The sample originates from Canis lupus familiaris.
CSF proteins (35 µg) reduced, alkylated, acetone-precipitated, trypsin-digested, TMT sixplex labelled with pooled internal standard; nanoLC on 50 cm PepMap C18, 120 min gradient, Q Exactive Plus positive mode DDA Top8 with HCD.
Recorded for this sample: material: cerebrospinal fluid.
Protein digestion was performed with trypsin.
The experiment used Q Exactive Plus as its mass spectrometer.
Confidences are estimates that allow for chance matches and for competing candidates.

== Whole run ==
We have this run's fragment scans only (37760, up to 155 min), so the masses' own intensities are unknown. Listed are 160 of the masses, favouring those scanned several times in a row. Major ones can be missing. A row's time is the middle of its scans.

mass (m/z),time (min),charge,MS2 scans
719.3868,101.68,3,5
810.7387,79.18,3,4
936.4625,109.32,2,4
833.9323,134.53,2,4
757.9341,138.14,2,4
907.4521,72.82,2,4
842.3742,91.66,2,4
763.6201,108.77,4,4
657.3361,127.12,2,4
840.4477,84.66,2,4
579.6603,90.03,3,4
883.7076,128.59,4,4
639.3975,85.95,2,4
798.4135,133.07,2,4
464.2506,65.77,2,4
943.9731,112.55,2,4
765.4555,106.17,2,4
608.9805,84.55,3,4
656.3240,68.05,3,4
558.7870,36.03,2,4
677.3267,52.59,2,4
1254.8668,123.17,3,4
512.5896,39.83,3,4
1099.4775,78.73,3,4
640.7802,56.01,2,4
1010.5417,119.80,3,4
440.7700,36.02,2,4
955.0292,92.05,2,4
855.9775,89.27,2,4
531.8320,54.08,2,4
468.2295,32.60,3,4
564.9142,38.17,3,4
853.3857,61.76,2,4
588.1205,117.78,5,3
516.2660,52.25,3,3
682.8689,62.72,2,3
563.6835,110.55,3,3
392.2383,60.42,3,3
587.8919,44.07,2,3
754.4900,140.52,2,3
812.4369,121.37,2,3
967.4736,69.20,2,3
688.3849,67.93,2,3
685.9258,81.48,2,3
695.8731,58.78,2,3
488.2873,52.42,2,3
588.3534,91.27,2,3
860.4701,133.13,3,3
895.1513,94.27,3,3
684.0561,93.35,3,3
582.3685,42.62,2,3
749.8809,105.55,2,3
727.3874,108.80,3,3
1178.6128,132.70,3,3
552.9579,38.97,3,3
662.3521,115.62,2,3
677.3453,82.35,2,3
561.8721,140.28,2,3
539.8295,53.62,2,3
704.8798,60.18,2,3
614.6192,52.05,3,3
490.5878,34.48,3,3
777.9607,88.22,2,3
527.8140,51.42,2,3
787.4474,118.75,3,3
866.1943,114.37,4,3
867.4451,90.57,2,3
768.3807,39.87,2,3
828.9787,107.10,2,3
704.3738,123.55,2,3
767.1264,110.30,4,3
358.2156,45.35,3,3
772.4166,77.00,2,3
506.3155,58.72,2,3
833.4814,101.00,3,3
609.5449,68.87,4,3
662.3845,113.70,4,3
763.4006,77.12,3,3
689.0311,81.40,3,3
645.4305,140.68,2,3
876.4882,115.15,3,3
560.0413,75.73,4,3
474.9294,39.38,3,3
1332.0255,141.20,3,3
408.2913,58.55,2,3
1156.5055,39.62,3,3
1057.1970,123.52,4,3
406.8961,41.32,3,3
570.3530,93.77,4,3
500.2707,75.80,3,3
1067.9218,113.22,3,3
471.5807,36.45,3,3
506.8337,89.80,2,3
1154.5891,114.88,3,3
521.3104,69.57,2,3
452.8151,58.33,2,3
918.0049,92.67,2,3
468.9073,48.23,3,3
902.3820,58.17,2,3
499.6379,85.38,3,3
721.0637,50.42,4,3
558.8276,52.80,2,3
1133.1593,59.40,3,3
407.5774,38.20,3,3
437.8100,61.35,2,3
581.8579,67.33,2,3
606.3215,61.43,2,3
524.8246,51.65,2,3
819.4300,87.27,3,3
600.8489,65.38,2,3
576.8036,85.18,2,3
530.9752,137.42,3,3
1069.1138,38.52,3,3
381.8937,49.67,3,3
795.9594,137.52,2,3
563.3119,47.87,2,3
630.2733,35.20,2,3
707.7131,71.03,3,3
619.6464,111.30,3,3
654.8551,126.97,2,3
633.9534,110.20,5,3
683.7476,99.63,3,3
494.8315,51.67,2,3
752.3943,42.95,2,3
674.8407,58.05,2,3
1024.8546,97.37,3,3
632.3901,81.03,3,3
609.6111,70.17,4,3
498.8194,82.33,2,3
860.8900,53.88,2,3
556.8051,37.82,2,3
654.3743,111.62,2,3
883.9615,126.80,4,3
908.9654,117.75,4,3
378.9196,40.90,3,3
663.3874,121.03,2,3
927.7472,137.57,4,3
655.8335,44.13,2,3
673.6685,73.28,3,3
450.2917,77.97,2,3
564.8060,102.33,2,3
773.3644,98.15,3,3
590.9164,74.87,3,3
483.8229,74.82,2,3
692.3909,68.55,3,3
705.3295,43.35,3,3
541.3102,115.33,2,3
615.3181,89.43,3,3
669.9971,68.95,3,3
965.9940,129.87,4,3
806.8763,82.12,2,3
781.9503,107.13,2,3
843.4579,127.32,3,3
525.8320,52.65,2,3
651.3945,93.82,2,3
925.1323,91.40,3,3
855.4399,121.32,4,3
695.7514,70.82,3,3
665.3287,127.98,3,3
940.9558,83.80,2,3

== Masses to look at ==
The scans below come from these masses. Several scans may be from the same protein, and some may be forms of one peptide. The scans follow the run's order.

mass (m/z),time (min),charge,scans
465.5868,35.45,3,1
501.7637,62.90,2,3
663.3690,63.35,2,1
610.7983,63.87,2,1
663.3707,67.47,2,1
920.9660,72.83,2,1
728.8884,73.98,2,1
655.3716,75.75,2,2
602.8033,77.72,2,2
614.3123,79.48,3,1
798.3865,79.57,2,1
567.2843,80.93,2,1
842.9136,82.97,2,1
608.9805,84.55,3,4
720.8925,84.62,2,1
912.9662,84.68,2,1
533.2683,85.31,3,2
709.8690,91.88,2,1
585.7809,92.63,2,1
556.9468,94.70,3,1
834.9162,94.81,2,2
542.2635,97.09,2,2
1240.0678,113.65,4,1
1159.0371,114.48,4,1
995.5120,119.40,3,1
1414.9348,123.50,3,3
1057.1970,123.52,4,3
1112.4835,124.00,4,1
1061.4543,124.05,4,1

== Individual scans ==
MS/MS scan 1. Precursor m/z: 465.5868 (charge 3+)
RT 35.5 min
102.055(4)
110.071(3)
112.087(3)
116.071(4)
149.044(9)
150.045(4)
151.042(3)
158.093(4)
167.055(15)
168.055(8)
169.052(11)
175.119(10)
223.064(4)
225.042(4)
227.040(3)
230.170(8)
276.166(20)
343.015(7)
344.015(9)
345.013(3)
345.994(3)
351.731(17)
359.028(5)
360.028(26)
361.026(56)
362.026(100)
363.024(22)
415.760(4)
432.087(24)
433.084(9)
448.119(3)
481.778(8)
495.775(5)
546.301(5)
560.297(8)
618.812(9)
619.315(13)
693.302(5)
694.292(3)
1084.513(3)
Peak identities: y1 at 175.119, y2 at 276.166, y5 at 693.302, b2^2 at 351.731, b3^2 at 415.760, b4^2 at 495.775, b5^2 at 560.297, y1-17 at 158.093, immonium E at 102.055, immonium R-17 at 112.087, tag ion at 230.170
What it could be:
* [TMT6plex]-K[TMT6plex]DQC[Carbamidomethyl]ETR: very high
Protein: Prostaglandin-H2 D-isomerase (PTGDS, Q9XS65)

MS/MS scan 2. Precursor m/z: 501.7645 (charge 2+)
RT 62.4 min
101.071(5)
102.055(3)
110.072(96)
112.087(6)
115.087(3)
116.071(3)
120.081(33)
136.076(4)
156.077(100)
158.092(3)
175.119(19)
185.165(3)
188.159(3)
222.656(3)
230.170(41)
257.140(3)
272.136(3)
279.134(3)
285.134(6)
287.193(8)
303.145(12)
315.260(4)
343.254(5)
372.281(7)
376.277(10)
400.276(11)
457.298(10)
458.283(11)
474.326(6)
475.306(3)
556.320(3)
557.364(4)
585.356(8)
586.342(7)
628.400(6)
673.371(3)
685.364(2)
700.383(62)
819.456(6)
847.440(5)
Peak identities: y1 at 156.077, y2 at 303.145, b1 at 287.193, b2 at 400.276, b3 at 457.298, b4 at 585.356, b5 at 700.383, y2-18 at 285.134, a2 at 372.281, a4 at 557.364, immonium Q at 101.071, immonium H at 110.072, immonium F at 120.081, tag ion at 230.170
What it could be:
* [TMT6plex]-GLGQDFH: very high
Protein: Prostaglandin-H2 D-isomerase (PTGDS, Q9XS65)

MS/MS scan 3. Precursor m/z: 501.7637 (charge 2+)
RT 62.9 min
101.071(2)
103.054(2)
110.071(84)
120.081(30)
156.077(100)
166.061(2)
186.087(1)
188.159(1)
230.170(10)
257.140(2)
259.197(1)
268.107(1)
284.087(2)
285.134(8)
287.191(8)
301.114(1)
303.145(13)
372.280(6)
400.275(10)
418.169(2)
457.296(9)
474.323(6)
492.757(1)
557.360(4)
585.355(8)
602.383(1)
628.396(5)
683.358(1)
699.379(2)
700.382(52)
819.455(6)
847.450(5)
Same precursor as scan 2. The peaks in common include scan 2's b1, b2, b3, b4, b5, y1 and y2.
Peak identities: y1 at 156.077, y2 at 303.145, y3 at 418.169, b1 at 287.191, b2 at 400.275, b3 at 457.296, b4 at 585.355, b5 at 700.382, b6 at 847.450, y2-18 at 285.134, b5-17 at 683.358, a1 at 259.197, a2 at 372.280, a4 at 557.360, a6 at 819.455, precursor-18^2 at 492.757, int(GQ) at 186.087, int(GQD) at 301.114, immonium Q at 101.071, immonium H at 110.071, immonium F at 120.081, tag ion at 230.170
What it could be:
* [TMT6plex]-GLGQDFH: very high
Protein: Prostaglandin-H2 D-isomerase (PTGDS, Q9XS65)

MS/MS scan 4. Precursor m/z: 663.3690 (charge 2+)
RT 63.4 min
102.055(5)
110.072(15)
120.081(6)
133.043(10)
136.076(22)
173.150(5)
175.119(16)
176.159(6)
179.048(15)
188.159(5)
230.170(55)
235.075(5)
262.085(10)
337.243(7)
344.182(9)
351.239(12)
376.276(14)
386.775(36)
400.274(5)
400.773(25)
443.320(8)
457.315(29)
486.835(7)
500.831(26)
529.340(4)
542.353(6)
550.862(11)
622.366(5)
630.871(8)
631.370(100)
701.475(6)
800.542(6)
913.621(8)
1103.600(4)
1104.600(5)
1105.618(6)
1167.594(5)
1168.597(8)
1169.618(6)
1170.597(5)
Peak identities: y1 at 179.048, b2 at 701.475, b3 at 800.542, b4 at 913.621, b4^2 at 457.315, b5^2 at 500.831, y2-64 at 262.085, precursor-64^2 at 631.370, immonium C(cam) at 133.043, tag ion at 230.170
What it could be:
* [TMT6plex]-K[TMT6plex]NVLSM[Oxidation]C[Carbamidomethyl]: very high
Protein: Prostaglandin-H2 D-isomerase (PTGDS, Q9XS65)

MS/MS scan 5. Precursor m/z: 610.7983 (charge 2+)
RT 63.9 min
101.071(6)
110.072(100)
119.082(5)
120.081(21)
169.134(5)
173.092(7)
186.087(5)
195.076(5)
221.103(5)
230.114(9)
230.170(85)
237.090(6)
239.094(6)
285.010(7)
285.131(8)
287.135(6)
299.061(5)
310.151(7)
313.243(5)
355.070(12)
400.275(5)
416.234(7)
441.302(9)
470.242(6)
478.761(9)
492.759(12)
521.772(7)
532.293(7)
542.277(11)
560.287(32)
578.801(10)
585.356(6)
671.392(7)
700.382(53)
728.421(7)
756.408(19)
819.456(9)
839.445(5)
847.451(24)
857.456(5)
Relative to scan 2, this peptide measures about 218.07 Da heavier. Shared peaks include that scan's b2, b4 and b5.
Peak identities: y2 at 237.090, b2 at 400.275, b4 at 585.356, b5 at 700.382, b6 at 847.451, b7^2 at 492.759, y2-64 at 173.092, y3-64 at 310.151, a6 at 819.456, precursor-64^2 at 578.801, int(GQ) at 186.087, immonium Q at 101.071, immonium H at 110.072, immonium F at 120.081, tag ion at 230.170
What it could be:
* [TMT6plex]-GLGQDFHM[Oxidation]A: very high
Protein: Prostaglandin-H2 D-isomerase (PTGDS, Q9XS65)

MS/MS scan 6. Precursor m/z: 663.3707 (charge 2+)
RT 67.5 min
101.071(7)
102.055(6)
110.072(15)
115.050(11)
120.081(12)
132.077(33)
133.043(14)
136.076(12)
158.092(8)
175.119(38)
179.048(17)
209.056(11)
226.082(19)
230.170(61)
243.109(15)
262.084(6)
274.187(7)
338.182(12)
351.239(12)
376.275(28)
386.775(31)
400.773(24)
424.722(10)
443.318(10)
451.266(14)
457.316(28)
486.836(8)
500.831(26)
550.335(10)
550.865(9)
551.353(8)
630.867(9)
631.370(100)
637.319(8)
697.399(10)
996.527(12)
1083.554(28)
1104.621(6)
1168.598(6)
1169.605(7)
Same precursor as scan 4, but 4 min later. Shared peaks include that scan's b4^2, b5^2 and y1.
Peak identities: y1 at 179.048, b4^2 at 457.316, b5^2 at 500.831, y2-64 at 262.084, precursor-64^2 at 631.370, immonium C(cam) at 133.043, tag ion at 230.170
What it could be:
* [TMT6plex]-K[TMT6plex]NVLSM[Oxidation]C[Carbamidomethyl]: low
Protein: Prostaglandin-H2 D-isomerase (PTGDS, Q9XS65), if the peptide is right

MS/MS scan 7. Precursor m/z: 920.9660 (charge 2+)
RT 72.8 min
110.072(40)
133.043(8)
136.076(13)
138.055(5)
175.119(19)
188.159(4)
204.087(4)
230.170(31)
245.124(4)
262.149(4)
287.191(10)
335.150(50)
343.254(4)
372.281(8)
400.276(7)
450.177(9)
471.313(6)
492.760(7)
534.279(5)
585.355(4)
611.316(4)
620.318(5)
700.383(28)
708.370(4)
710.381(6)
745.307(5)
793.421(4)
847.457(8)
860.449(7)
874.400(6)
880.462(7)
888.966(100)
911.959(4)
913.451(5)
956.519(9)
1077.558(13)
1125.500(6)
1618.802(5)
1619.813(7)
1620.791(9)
Compared with scan 5, this peptide measures about 620.34 Da heavier. Recurring here: scan 5's b2, b4, b5, b6 and b7^2.
Peak identities: y1 at 175.119, y2 at 262.149, y6 at 710.381, b1 at 287.191, b2 at 400.276, b4 at 585.355, b5 at 700.383, b6 at 847.457, b7^2 at 492.760, y2-17 at 245.124, y7-64 at 793.421, a2 at 372.281, precursor-64^2 at 888.966, precursor-18^2 at 911.959, immonium H at 110.072, immonium Y at 136.076, tag ion at 230.170
What it could be:
* [TMT6plex]-GLGQDFHM[Oxidation]ATLYSR: very high
Protein: Prostaglandin-H2 D-isomerase (PTGDS, Q9XS65)

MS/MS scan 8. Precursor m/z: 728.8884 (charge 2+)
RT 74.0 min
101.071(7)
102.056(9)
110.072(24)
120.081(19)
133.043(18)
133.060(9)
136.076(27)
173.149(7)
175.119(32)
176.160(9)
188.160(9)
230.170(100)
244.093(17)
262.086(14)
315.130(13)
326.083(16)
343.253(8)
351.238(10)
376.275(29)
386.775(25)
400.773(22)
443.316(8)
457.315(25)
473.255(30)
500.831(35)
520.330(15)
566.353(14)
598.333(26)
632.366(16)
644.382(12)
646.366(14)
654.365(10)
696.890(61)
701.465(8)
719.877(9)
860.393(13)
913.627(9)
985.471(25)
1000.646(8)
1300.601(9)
Relative to scan 4, the neutral mass is about 131.04 Da heavier. Recurring here: that scan's b2, b4, b4^2 and b5^2.
Peak identities: y2 at 326.083, b2 at 701.465, b4 at 913.627, b4^2 at 457.315, b5 at 1000.646, b5^2 at 500.831, b6^2 at 566.353, b7^2 at 646.366, y1-64 at 102.056, y2-64 at 262.086, precursor-64^2 at 696.890, precursor-18^2 at 719.877, immonium C(cam) at 133.043, tag ion at 230.170
What it could be:
* [TMT6plex]-K[TMT6plex]NVLSMC[Carbamidomethyl]M[Oxidation]: very high
Protein: Prostaglandin-H2 D-isomerase (PTGDS, Q9XS65)

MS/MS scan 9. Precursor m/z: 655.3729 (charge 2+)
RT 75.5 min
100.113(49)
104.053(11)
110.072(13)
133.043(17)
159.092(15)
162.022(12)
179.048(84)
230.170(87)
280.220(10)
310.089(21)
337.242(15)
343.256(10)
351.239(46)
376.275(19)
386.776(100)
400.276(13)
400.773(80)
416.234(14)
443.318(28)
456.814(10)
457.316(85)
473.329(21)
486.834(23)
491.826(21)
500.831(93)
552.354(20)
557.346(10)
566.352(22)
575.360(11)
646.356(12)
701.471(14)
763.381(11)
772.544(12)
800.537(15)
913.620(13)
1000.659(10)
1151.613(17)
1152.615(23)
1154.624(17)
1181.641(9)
Relative to scan 4, this peptide measures about 15.99 Da lighter. Shared peaks include that scan's b2, b3, b4, b4^2, b5^2 and y1.
Peak identities: y1 at 179.048, y2 at 310.089, b2 at 701.471, b3 at 800.537, b4 at 913.620, b4^2 at 457.316, b5 at 1000.659, b5^2 at 500.831, b6^2 at 566.352, b5-18^2 at 491.826, b6-18^2 at 557.346, a3 at 772.544, immonium M at 104.053, immonium C(cam) at 133.043, tag ion at 230.170
What it could be:
* [TMT6plex]-K[TMT6plex]NVLSMC[Carbamidomethyl]: high
Protein: Prostaglandin-H2 D-isomerase (PTGDS, Q9XS65)

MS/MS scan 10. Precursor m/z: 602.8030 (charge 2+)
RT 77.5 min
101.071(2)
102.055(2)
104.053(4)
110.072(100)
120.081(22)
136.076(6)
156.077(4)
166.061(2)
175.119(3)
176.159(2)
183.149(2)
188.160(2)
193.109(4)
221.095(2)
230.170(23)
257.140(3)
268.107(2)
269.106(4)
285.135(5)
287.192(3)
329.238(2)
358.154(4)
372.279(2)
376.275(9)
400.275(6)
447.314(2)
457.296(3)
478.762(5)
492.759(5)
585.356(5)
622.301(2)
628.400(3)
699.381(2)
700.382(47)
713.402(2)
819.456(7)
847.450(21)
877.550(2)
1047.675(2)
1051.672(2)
Against scan 5, the neutral mass is about 15.99 Da lighter. Recurring here: that scan's b2, b4, b5, b6 and b7^2. Shifted by that mass: scan 5's y2 to 221.095.
Peak identities: y2 at 221.095, y3 at 358.154, b1 at 287.192, b2 at 400.275, b3 at 457.296, b4 at 585.356, b5 at 700.382, b6 at 847.450, b7^2 at 492.759, a2 at 372.279, a6 at 819.456, int(FH-28) at 257.140, int(HM) at 269.106, int(FH) at 285.135, immonium Q at 101.071, immonium M at 104.053, immonium H at 110.072, immonium F at 120.081, tag ion at 230.170
What it could be:
* [TMT6plex]-GLGQDFHMA: very high
Protein: Prostaglandin-H2 D-isomerase (PTGDS, Q9XS65)

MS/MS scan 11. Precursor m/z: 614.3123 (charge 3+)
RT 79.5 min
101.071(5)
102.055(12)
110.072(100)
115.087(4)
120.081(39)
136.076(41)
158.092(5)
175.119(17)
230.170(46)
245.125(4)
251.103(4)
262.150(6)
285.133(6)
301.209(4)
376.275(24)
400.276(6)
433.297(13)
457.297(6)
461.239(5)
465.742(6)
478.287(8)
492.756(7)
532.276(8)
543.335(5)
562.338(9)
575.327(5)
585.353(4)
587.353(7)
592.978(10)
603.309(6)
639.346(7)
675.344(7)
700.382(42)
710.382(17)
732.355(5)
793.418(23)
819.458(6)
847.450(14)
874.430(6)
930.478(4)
The same neutral mass as scan 7, at another charge, but 7 min later. Recurring here: that scan's b2, b4, b5, b6, b7^2, y1, y2 and y6.
Peak identities: y1 at 175.119, y2 at 262.150, y5 at 639.346, y6 at 710.382, b2 at 400.276, b3 at 457.297, b4 at 585.353, b5 at 700.382, b6 at 847.450, b7^2 at 492.756, y1-17 at 158.092, y2-17 at 245.125, y7-64 at 793.418, y8-64 at 930.478, a6 at 819.458, precursor-64^3 at 592.978, int(YS) at 251.103, int(FH) at 285.133, immonium Q at 101.071, immonium H at 110.072, immonium F at 120.081, immonium Y at 136.076, tag ion at 230.170
What it could be:
* [TMT6plex]-GLGQDFHM[Oxidation]ATLYSR: very high
Protein: Prostaglandin-H2 D-isomerase (PTGDS, Q9XS65)

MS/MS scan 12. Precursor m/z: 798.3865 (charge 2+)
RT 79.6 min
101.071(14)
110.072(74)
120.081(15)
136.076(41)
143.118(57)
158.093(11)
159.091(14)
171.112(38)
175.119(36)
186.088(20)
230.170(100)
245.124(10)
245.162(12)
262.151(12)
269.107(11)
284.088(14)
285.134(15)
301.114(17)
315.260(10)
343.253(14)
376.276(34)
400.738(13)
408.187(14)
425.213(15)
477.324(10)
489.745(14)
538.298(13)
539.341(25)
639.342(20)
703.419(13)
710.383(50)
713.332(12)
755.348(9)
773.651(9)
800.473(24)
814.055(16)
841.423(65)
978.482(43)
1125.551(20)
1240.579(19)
Relative to scan 11, this peptide measures about 245.16 Da lighter. Recurring here: scan 11's y1, y2, y5 and y6.
Peak identities: y1 at 175.119, y2 at 262.151, y3 at 425.213, y4 at 538.298, y5 at 639.342, y6 at 710.383, y7 at 841.423, y8 at 978.482, y8^2 at 489.745, y9 at 1125.551, y10 at 1240.579, y12^2 at 713.332, b2 at 171.112, b7 at 755.348, y1-17 at 158.093, y2-17 at 245.124, y3-17 at 408.187, a2 at 143.118, int(GQ) at 186.088, int(HM) at 269.107, int(FH) at 285.134, int(GQD) at 301.114, immonium Q at 101.071, immonium H at 110.072, immonium F at 120.081, immonium Y at 136.076
What it could be:
* GLGQDFHMATLYSR: very high
Protein: Prostaglandin-H2 D-isomerase (PTGDS, Q9XS65)

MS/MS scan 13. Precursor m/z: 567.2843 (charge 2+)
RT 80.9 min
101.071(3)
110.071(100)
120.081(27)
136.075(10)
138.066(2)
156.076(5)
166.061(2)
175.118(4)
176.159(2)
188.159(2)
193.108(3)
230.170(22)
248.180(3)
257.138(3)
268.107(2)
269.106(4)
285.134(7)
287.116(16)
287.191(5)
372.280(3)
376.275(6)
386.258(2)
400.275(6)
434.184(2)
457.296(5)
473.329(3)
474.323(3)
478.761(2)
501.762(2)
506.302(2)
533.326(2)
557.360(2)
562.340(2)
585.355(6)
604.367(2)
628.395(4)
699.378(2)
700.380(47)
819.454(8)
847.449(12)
Compared with scan 10, the neutral mass is about 71.04 Da lighter. Shared peaks include scan 10's b1, b2, b3, b4, b5 and b6. Moved by the same mass: that scan's y3 to 287.116 (y2 here).
Peak identities: y2 at 287.116, y3 at 434.184, b1 at 287.191, b2 at 400.275, b3 at 457.296, b4 at 585.355, b5 at 700.380, b6 at 847.449, y2-18 at 269.106, a2 at 372.280, a4 at 557.360, a6 at 819.454, int(FH-28) at 257.138, int(FH) at 285.134, immonium Q at 101.071, immonium H at 110.071, immonium F at 120.081, tag ion at 230.170
What it could be:
* [TMT6plex]-GLGQDFHM: very high
Protein: Prostaglandin-H2 D-isomerase (PTGDS, Q9XS65)

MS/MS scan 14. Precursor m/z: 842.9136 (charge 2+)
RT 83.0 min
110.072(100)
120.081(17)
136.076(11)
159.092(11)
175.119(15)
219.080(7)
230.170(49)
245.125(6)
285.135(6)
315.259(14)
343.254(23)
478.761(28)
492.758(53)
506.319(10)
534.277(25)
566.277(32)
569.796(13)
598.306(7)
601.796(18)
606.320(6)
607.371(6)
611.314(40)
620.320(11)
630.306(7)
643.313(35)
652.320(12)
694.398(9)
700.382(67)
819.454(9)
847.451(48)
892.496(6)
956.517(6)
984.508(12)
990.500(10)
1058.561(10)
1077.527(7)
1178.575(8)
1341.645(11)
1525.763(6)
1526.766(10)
Compared with scan 11, this peptide measures about 156.10 Da lighter. Recurring here: scan 11's b5, b6 and b7^2.
Peak identities: b5 at 700.382, b6 at 847.451, b7 at 984.508, b7^2 at 492.758, b8^2 at 566.277, b9^2 at 601.796, b10^2 at 652.320, b10-18^2 at 643.313, a6 at 819.454, a7 at 956.517, int(M[Oxidation]A) at 219.080, int(FH) at 285.135, immonium H at 110.072, immonium F at 120.081, immonium Y at 136.076, tag ion at 230.170
What it could be:
* [TMT6plex]-GLGQDFHM[Oxidation]ATLYS: high
Protein: Prostaglandin-H2 D-isomerase (PTGDS, Q9XS65)

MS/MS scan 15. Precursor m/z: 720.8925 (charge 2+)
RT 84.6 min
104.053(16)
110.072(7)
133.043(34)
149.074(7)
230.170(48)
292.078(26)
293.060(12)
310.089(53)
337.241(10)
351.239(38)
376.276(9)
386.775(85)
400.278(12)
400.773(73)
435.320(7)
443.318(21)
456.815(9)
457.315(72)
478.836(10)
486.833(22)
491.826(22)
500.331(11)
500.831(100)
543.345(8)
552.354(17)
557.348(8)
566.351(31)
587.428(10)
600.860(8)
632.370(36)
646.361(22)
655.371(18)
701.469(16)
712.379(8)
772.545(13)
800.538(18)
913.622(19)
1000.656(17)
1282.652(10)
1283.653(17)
Compared with scan 8, this peptide measures about 15.99 Da lighter. Shared peaks include that scan's b2, b4, b4^2, b5, b5^2, b6^2 and b7^2. Moved by the same mass: scan 8's y2 to 310.089.
Peak identities: y2 at 310.089, b1 at 587.428, b2 at 701.469, b3 at 800.538, b4 at 913.622, b4^2 at 457.315, b5 at 1000.656, b5^2 at 500.831, b6^2 at 566.351, b7^2 at 646.361, y2-18 at 292.078, b5-18^2 at 491.826, b6-18^2 at 557.348, a3 at 772.545, precursor-17^2 at 712.379, immonium M at 104.053, immonium C(cam) at 133.043, tag ion at 230.170
What it could be:
* [TMT6plex]-K[TMT6plex]NVLSMC[Carbamidomethyl]M: very high
Protein: Prostaglandin-H2 D-isomerase (PTGDS, Q9XS65)

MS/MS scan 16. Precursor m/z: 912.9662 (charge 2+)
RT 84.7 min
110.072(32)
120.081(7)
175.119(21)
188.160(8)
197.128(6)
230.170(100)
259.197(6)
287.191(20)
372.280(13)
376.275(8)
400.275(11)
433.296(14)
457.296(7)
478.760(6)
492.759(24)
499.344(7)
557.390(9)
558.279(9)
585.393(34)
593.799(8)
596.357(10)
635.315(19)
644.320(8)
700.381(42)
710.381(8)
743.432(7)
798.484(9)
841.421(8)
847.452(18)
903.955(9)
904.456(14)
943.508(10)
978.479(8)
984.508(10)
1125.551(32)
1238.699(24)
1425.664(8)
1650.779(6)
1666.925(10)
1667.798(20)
Compared with scan 12, the neutral mass is about 229.16 Da heavier. Shared peaks include that scan's y1, y6, y7, y8 and y9. Shifted by that mass: scan 12's b2 to 400.275, b7 to 984.508.
Peak identities: y1 at 175.119, y6 at 710.381, y7 at 841.421, y8 at 978.479, y9 at 1125.551, y12 at 1425.664, b1 at 287.191, b2 at 400.275, b3 at 457.296, b5 at 700.381, b6 at 847.452, b7 at 984.508, b7^2 at 492.759, b8^2 at 558.279, b9^2 at 593.799, b10^2 at 644.320, b10-18^2 at 635.315, a1 at 259.197, a2 at 372.280, precursor-18^2 at 903.955, precursor-17^2 at 904.456, immonium H at 110.072, immonium F at 120.081, tag ion at 230.170
What it could be:
* [TMT6plex]-GLGQDFHMATLYSR: very high
Protein: Prostaglandin-H2 D-isomerase (PTGDS, Q9XS65)

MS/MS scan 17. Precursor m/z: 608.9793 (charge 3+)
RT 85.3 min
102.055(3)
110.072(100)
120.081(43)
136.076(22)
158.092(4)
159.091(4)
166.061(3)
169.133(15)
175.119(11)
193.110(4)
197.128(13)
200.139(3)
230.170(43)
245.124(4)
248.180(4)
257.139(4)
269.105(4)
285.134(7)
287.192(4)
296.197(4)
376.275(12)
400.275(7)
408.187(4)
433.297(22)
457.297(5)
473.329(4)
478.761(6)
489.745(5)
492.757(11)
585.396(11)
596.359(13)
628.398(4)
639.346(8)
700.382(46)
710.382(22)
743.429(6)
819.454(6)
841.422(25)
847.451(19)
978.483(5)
Same neutral mass as scan 16, at another charge. The peaks in common include that scan's b3, b5, b6, b7^2, y1, y6, y7 and y8.
Peak identities: y1 at 175.119, y5 at 639.346, y6 at 710.382, y7 at 841.422, y8 at 978.483, y8^2 at 489.745, b1 at 287.192, b2 at 400.275, b3 at 457.297, b5 at 700.382, b6 at 847.451, b7^2 at 492.757, y1-17 at 158.092, y2-17 at 245.124, y3-17 at 408.187, a6 at 819.454, int(FH-28) at 257.139, int(HM) at 269.105, int(FH) at 285.134, immonium H at 110.072, immonium F at 120.081, immonium Y at 136.076, tag ion at 230.170
What it could be:
* [TMT6plex]-GLGQDFHMATLYSR: very high
Protein: Prostaglandin-H2 D-isomerase (PTGDS, Q9XS65)

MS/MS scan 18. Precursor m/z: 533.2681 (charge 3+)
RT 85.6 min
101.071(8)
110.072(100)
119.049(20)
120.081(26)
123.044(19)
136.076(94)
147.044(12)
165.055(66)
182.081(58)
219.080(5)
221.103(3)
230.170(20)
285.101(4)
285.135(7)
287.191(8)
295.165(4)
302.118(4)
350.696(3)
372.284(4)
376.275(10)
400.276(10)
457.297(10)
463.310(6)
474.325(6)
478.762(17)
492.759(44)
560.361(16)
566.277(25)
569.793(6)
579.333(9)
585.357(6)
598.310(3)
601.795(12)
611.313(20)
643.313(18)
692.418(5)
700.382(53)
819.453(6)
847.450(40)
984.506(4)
Compared with scan 14, the neutral mass is about 87.03 Da lighter. The peaks in common include scan 14's b5, b6, b7, b7^2, b8^2 and b9^2.
Peak identities: y1 at 182.081, y2 at 295.165, b1 at 287.191, b2 at 400.276, b3 at 457.297, b4 at 585.357, b5 at 700.382, b6 at 847.450, b7 at 984.506, b7^2 at 492.759, b8^2 at 566.277, b9^2 at 601.795, b10-18^2 at 643.313, a2 at 372.284, a6 at 819.453, int(M[Oxidation]A) at 219.080, int(HM[Oxidation]) at 285.101, int(FH) at 285.135, immonium Q at 101.071, immonium H at 110.072, immonium F at 120.081, immonium Y at 136.076, tag ion at 230.170
What it could be:
* [TMT6plex]-GLGQDFHM[Oxidation]ATLY: very high
Protein: Prostaglandin-H2 D-isomerase (PTGDS, Q9XS65)

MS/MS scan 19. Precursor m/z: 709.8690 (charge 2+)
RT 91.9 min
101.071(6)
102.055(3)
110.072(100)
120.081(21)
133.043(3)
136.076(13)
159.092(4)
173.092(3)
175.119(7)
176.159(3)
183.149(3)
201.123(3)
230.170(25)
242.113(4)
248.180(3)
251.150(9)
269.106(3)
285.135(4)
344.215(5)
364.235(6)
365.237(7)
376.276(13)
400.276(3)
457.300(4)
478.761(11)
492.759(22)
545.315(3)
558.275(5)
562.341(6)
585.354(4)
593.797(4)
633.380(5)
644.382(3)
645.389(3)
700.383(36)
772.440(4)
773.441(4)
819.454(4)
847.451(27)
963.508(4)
Relative to scan 10, the neutral mass is about 214.13 Da heavier. Recurring here: scan 10's b2, b3, b4, b5, b6 and b7^2.
Peak identities: b2 at 400.276, b3 at 457.300, b4 at 585.354, b5 at 700.383, b6 at 847.451, b7^2 at 492.759, b8^2 at 558.275, b9^2 at 593.797, a6 at 819.454, int(AT) at 173.092, int(HM) at 269.106, int(FH) at 285.135, immonium Q at 101.071, immonium H at 110.072, immonium F at 120.081, tag ion at 230.170
What it could be:
* [TMT6plex]-GLGQDFHMATL: very high
Protein: Prostaglandin-H2 D-isomerase (PTGDS, Q9XS65)

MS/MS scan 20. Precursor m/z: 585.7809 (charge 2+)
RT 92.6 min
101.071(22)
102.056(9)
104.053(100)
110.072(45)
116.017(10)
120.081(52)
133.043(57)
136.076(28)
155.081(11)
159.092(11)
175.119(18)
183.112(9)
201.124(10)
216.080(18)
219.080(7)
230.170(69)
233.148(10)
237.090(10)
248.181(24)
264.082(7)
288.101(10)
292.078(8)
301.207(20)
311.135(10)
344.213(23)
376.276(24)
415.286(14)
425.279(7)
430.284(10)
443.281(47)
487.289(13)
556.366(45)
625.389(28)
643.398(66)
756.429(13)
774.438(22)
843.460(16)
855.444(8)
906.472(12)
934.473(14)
Peak identities: y2 at 237.090, b1 at 344.213, b2 at 443.281, b3 at 556.366, b4 at 643.398, b5 at 774.438, b6 at 934.473, y2-18 at 219.080, b4-18 at 625.389, b5-18 at 756.429, a2 at 415.286, a6 at 906.472, int(LS-18) at 183.112, int(LS) at 201.124, int(MC[Carbamidomethyl]-28) at 264.082, int(MC[Carbamidomethyl]) at 292.078, immonium M at 104.053, immonium C(cam) at 133.043, tag ion at 230.170
What it could be:
* [TMT6plex]-NVLSMC[Carbamidomethyl]MS: very high
Protein: Prostaglandin-H2 D-isomerase (PTGDS, Q9XS65)

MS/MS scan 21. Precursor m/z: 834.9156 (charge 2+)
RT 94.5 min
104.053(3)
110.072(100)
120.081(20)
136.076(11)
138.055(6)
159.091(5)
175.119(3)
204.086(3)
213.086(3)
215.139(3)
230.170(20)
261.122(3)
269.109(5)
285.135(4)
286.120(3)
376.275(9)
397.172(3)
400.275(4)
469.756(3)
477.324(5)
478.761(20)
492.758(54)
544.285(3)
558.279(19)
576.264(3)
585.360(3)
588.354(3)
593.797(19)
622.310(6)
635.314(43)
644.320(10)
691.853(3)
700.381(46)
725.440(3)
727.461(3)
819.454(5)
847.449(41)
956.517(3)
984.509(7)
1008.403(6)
Compared with scan 14, this peptide measures about 16.00 Da lighter. The peaks in common include scan 14's b5, b6, b7 and b7^2. Shifted by that mass, divided by the ion's charge: scan 14's b8^2 to 558.279, b9^2 to 593.797, b10^2 to 644.320.
Peak identities: y2 at 269.109, b2 at 400.275, b4 at 585.360, b5 at 700.381, b6 at 847.449, b7 at 984.509, b7^2 at 492.758, b8^2 at 558.279, b9^2 at 593.797, b10^2 at 644.320, b10-18^2 at 635.314, b11-18^2 at 691.853, a6 at 819.454, a7 at 956.517, int(TL) at 215.139, int(FH) at 285.135, immonium M at 104.053, immonium H at 110.072, immonium F at 120.081, immonium Y at 136.076, tag ion at 230.170
What it could be:
* [TMT6plex]-GLGQDFHMATLYS: very high
Protein: Prostaglandin-H2 D-isomerase (PTGDS, Q9XS65)

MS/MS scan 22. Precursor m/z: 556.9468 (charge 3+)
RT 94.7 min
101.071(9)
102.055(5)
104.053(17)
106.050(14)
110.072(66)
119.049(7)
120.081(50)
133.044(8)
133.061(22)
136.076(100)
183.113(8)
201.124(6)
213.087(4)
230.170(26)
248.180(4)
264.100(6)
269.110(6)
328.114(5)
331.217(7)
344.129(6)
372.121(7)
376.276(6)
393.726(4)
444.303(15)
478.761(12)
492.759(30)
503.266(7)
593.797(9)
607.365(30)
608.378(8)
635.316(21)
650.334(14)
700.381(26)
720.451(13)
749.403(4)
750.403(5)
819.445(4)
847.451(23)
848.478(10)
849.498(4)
Same neutral mass as scan 21, at another charge and at about the same time. Shared peaks include that scan's b5, b6, b7^2, b9^2 and y2.
Peak identities: y1 at 106.050, y2 at 269.110, b5 at 700.381, b6 at 847.451, b7^2 at 492.759, b9^2 at 593.797, b10-18^2 at 635.316, immonium Q at 101.071, immonium M at 104.053, immonium H at 110.072, immonium F at 120.081, immonium Y at 136.076, tag ion at 230.170
What it could be:
* [TMT6plex]-GLGQDFHMATLYS: very high
Protein: Prostaglandin-H2 D-isomerase (PTGDS, Q9XS65)

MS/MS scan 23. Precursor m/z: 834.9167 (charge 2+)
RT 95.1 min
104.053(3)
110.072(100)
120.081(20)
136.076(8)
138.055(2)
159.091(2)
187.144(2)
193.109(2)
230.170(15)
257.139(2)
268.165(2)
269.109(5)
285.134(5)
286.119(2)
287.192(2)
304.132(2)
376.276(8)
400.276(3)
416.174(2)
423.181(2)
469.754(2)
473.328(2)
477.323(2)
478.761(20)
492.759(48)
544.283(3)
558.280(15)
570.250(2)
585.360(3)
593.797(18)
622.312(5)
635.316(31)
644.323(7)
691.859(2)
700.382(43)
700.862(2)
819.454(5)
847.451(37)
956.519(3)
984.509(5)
The same neutral mass as scan 22, at another charge and at about the same time. Shared peaks include scan 22's b5, b6, b7^2 and b9^2.
Peak identities: b1 at 287.192, b2 at 400.276, b4 at 585.360, b5 at 700.382, b6 at 847.451, b7 at 984.509, b7^2 at 492.759, b8^2 at 558.280, b9^2 at 593.797, b10^2 at 644.323, b11^2 at 700.862, b10-18^2 at 635.316, b11-18^2 at 691.859, a6 at 819.454, a7 at 956.519, int(FH-28) at 257.139, int(FH) at 285.134, int(MAT) at 304.132, int(FHM) at 416.174, immonium M at 104.053, immonium H at 110.072, immonium F at 120.081, immonium Y at 136.076, tag ion at 230.170
What it could be:
* [TMT6plex]-GLGQDFHMATLYS: very high
Protein: Prostaglandin-H2 D-isomerase (PTGDS, Q9XS65)

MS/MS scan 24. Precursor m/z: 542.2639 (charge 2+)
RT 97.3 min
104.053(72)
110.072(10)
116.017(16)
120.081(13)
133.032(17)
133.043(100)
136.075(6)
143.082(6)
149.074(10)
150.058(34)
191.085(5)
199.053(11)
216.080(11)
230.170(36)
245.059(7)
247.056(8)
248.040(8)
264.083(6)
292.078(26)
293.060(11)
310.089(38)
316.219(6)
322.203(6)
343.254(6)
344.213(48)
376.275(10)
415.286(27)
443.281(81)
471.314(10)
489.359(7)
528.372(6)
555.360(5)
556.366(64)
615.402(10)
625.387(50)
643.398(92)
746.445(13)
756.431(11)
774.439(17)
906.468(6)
Compared with scan 20, this peptide measures about 87.03 Da lighter. Shared peaks include scan 20's b1, b2, b3, b4 and b5. Shifted by that mass: scan 20's y2 to 150.058 (y1 here).
Peak identities: y1 at 150.058, y2 at 310.089, b1 at 344.213, b2 at 443.281, b3 at 556.366, b4 at 643.398, b5 at 774.439, y2-18 at 292.078, b4-18 at 625.387, b5-18 at 756.431, a1 at 316.219, a2 at 415.286, a3 at 528.372, a4 at 615.402, a5 at 746.445, immonium M at 104.053, immonium C(cam) at 133.043, tag ion at 230.170
What it could be:
* [TMT6plex]-NVLSMC[Carbamidomethyl]M: very high
Protein: Prostaglandin-H2 D-isomerase (PTGDS, Q9XS65)

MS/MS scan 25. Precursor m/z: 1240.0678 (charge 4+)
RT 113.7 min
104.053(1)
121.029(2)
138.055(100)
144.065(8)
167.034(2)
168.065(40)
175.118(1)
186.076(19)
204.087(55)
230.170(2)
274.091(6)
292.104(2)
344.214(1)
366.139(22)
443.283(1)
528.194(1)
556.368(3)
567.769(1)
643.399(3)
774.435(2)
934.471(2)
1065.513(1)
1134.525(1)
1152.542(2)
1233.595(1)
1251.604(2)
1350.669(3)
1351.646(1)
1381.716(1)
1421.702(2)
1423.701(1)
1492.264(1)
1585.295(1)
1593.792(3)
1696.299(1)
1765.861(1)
Peak identities: y1 at 175.118, b1 at 344.214, b2 at 443.283, b3 at 556.368, b4 at 643.399, b5 at 774.435, b6 at 934.471, b7 at 1065.513, b8 at 1152.542, b9 at 1251.604, b10 at 1350.669, b11 at 1421.702, b8-18 at 1134.525, b9-18 at 1233.595, HexNAc fragment at 138.055, HexNAc fragment at 144.065, HexNAc-2H2O at 168.065, HexNAc-H2O at 186.076, HexNAc at 204.087, HexHexNAc at 366.139, Hex2HexNAc at 528.194, Y0^2 at 1492.264, Y1^2 at 1593.792, immonium M at 104.053, tag ion at 230.170
What it could be:
* [TMT6plex]-NVLSMC[Carbamidomethyl]MSVVAPTADGGLNLTSTFLR with an N-glycan of about 1972 Da, composition not settled, taking the precursor as the M+2 isotope peak: high
Protein: Prostaglandin-H2 D-isomerase (PTGDS, Q9XS65)

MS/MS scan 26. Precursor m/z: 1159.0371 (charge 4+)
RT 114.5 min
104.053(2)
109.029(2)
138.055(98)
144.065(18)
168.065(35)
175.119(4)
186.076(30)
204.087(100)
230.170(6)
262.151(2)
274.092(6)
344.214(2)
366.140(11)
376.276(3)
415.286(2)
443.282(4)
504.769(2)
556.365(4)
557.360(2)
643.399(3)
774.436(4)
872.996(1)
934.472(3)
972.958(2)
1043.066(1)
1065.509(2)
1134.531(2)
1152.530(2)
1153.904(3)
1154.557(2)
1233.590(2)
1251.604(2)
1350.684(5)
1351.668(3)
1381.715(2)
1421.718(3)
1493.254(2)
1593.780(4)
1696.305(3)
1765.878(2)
Peak identities: no assignments
What it could be: unknown

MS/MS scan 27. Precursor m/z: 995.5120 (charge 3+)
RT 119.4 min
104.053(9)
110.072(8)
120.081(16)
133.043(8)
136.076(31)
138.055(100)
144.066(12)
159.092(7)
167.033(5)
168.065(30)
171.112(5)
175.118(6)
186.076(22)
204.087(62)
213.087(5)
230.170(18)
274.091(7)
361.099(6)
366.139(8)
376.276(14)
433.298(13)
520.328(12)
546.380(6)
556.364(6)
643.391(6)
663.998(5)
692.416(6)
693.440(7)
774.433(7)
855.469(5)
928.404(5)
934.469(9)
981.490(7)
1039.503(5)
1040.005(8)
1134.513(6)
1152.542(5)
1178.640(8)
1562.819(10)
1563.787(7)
Peak identities: y1 at 175.118, y11 at 1178.640, y15 at 1562.819, b3 at 556.364, b4 at 643.391, b5 at 774.433, b6 at 934.469, b8 at 1152.542, b8-18 at 1134.513, immonium M at 104.053, immonium F at 120.081, immonium C(cam) at 133.043, tag ion at 230.170
What it could be:
* [TMT6plex]-NVLSMC[Carbamidomethyl]MSVVAPTADGGLNLTSTFLR picked at isotope +1: high
Protein: Prostaglandin-H2 D-isomerase (PTGDS, Q9XS65)

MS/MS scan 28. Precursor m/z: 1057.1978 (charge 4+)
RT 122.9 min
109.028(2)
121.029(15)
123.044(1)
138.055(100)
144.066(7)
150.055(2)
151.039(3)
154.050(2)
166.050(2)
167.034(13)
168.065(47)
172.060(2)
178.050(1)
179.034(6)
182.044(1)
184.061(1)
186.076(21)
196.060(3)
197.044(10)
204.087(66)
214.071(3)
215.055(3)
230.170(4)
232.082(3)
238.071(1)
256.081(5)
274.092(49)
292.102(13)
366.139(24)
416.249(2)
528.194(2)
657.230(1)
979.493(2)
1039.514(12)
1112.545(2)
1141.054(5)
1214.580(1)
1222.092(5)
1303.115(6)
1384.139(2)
Peak identities: no assignments
What it could be: none found

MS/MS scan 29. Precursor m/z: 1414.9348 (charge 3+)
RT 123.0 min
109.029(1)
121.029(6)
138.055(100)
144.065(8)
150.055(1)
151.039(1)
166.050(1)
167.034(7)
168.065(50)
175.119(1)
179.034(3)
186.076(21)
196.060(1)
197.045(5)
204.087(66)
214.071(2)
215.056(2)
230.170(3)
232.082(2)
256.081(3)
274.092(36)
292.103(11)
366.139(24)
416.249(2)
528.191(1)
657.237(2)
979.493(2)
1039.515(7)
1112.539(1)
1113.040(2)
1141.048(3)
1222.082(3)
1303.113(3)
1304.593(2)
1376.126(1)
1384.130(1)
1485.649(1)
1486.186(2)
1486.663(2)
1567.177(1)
Peak identities: no assignments
What it could be: no peptide assigned

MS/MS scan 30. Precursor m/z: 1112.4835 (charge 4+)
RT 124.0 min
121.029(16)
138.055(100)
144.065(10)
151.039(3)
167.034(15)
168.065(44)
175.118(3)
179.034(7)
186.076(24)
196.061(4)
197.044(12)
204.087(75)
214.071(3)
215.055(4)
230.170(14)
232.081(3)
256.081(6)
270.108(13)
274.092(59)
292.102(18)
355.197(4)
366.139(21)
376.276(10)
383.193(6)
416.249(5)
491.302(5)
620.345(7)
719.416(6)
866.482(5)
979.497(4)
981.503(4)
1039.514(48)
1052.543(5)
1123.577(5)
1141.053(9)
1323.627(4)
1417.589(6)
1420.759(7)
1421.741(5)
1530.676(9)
Peak identities: no assignments
What it could be: none found

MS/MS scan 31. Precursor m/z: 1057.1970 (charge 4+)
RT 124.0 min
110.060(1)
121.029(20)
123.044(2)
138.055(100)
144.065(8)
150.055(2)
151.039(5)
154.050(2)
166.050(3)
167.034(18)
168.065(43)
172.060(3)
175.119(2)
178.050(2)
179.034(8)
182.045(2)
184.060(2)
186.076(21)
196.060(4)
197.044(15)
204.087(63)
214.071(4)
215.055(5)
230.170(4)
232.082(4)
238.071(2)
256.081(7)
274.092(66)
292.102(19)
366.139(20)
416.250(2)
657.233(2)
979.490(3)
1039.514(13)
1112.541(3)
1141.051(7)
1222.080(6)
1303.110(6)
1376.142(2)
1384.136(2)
Peak identities: no assignments
What it could be: no peptide assigned

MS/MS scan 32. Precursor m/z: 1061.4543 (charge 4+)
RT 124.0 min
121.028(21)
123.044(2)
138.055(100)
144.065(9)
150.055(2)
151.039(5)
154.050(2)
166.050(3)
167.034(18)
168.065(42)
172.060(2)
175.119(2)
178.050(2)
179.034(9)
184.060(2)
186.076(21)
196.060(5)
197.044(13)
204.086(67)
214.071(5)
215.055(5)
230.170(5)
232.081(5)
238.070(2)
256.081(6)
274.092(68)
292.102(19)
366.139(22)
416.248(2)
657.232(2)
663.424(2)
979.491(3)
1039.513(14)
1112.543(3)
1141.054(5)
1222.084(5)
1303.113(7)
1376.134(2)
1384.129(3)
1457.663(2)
Peak identities: no assignments
What it could be: none found

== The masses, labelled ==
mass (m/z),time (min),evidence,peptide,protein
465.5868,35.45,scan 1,[TMT6plex]-K[TMT6plex]DQC[Carbamidomethyl]ETR,PTGDS
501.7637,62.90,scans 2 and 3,[TMT6plex]-GLGQDFH,PTGDS
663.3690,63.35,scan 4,[TMT6plex]-K[TMT6plex]NVLSM[Oxidation]C[Carbamidomethyl],PTGDS
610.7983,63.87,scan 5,[TMT6plex]-GLGQDFHM[Oxidation]A,PTGDS
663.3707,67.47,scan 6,[TMT6plex]-K[TMT6plex]NVLSM[Oxidation]C[Carbamidomethyl] (uncertain),"PTGDS, if the peptide is right"
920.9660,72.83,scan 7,[TMT6plex]-GLGQDFHM[Oxidation]ATLYSR,PTGDS
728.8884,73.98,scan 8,[TMT6plex]-K[TMT6plex]NVLSMC[Carbamidomethyl]M[Oxidation],PTGDS
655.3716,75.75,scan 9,[TMT6plex]-K[TMT6plex]NVLSMC[Carbamidomethyl],PTGDS
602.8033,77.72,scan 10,[TMT6plex]-GLGQDFHMA,PTGDS
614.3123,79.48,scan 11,[TMT6plex]-GLGQDFHM[Oxidation]ATLYSR,PTGDS
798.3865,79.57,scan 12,GLGQDFHMATLYSR,PTGDS
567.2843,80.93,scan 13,[TMT6plex]-GLGQDFHM,PTGDS
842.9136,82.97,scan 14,[TMT6plex]-GLGQDFHM[Oxidation]ATLYS,PTGDS
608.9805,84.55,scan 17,[TMT6plex]-GLGQDFHMATLYSR,PTGDS
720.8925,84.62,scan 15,[TMT6plex]-K[TMT6plex]NVLSMC[Carbamidomethyl]M,PTGDS
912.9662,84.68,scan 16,[TMT6plex]-GLGQDFHMATLYSR,PTGDS
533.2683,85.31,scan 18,[TMT6plex]-GLGQDFHM[Oxidation]ATLY,PTGDS
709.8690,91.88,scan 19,[TMT6plex]-GLGQDFHMATL,PTGDS
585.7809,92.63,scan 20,[TMT6plex]-NVLSMC[Carbamidomethyl]MS,PTGDS
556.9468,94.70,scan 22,[TMT6plex]-GLGQDFHMATLYS,PTGDS
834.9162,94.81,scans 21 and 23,[TMT6plex]-GLGQDFHMATLYS,PTGDS
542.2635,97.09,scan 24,[TMT6plex]-NVLSMC[Carbamidomethyl]M,PTGDS
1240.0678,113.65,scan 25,"[TMT6plex]-NVLSMC[Carbamidomethyl]MSVVAPTADGGLNLTSTFLR plus an N-glycan near 1972 Da; its composition is open, taking the precursor as the M+2 isotope peak",PTGDS
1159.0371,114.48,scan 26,unlabelled,-
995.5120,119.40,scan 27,[TMT6plex]-NVLSMC[Carbamidomethyl]MSVVAPTADGGLNLTSTFLR picked at isotope +1,PTGDS
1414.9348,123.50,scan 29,unlabelled,-
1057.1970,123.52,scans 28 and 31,unlabelled,-
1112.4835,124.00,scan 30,unlabelled,-
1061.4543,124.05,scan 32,unlabelled,-

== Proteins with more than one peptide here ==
- Scans 1, 2, 3, 4, 5, 7, 8, 9, 10, 11, 12, 13, 14, 15, 16, 17, 18, 19, 20, 21, 22, 23, 24, 25 and 27: 13 peptides of Prostaglandin-H2 D-isomerase (PTGDS, Q9XS65). These scans cover residues 59-92 and 138-151 of its 191 residues. Scan 6 may belong here too.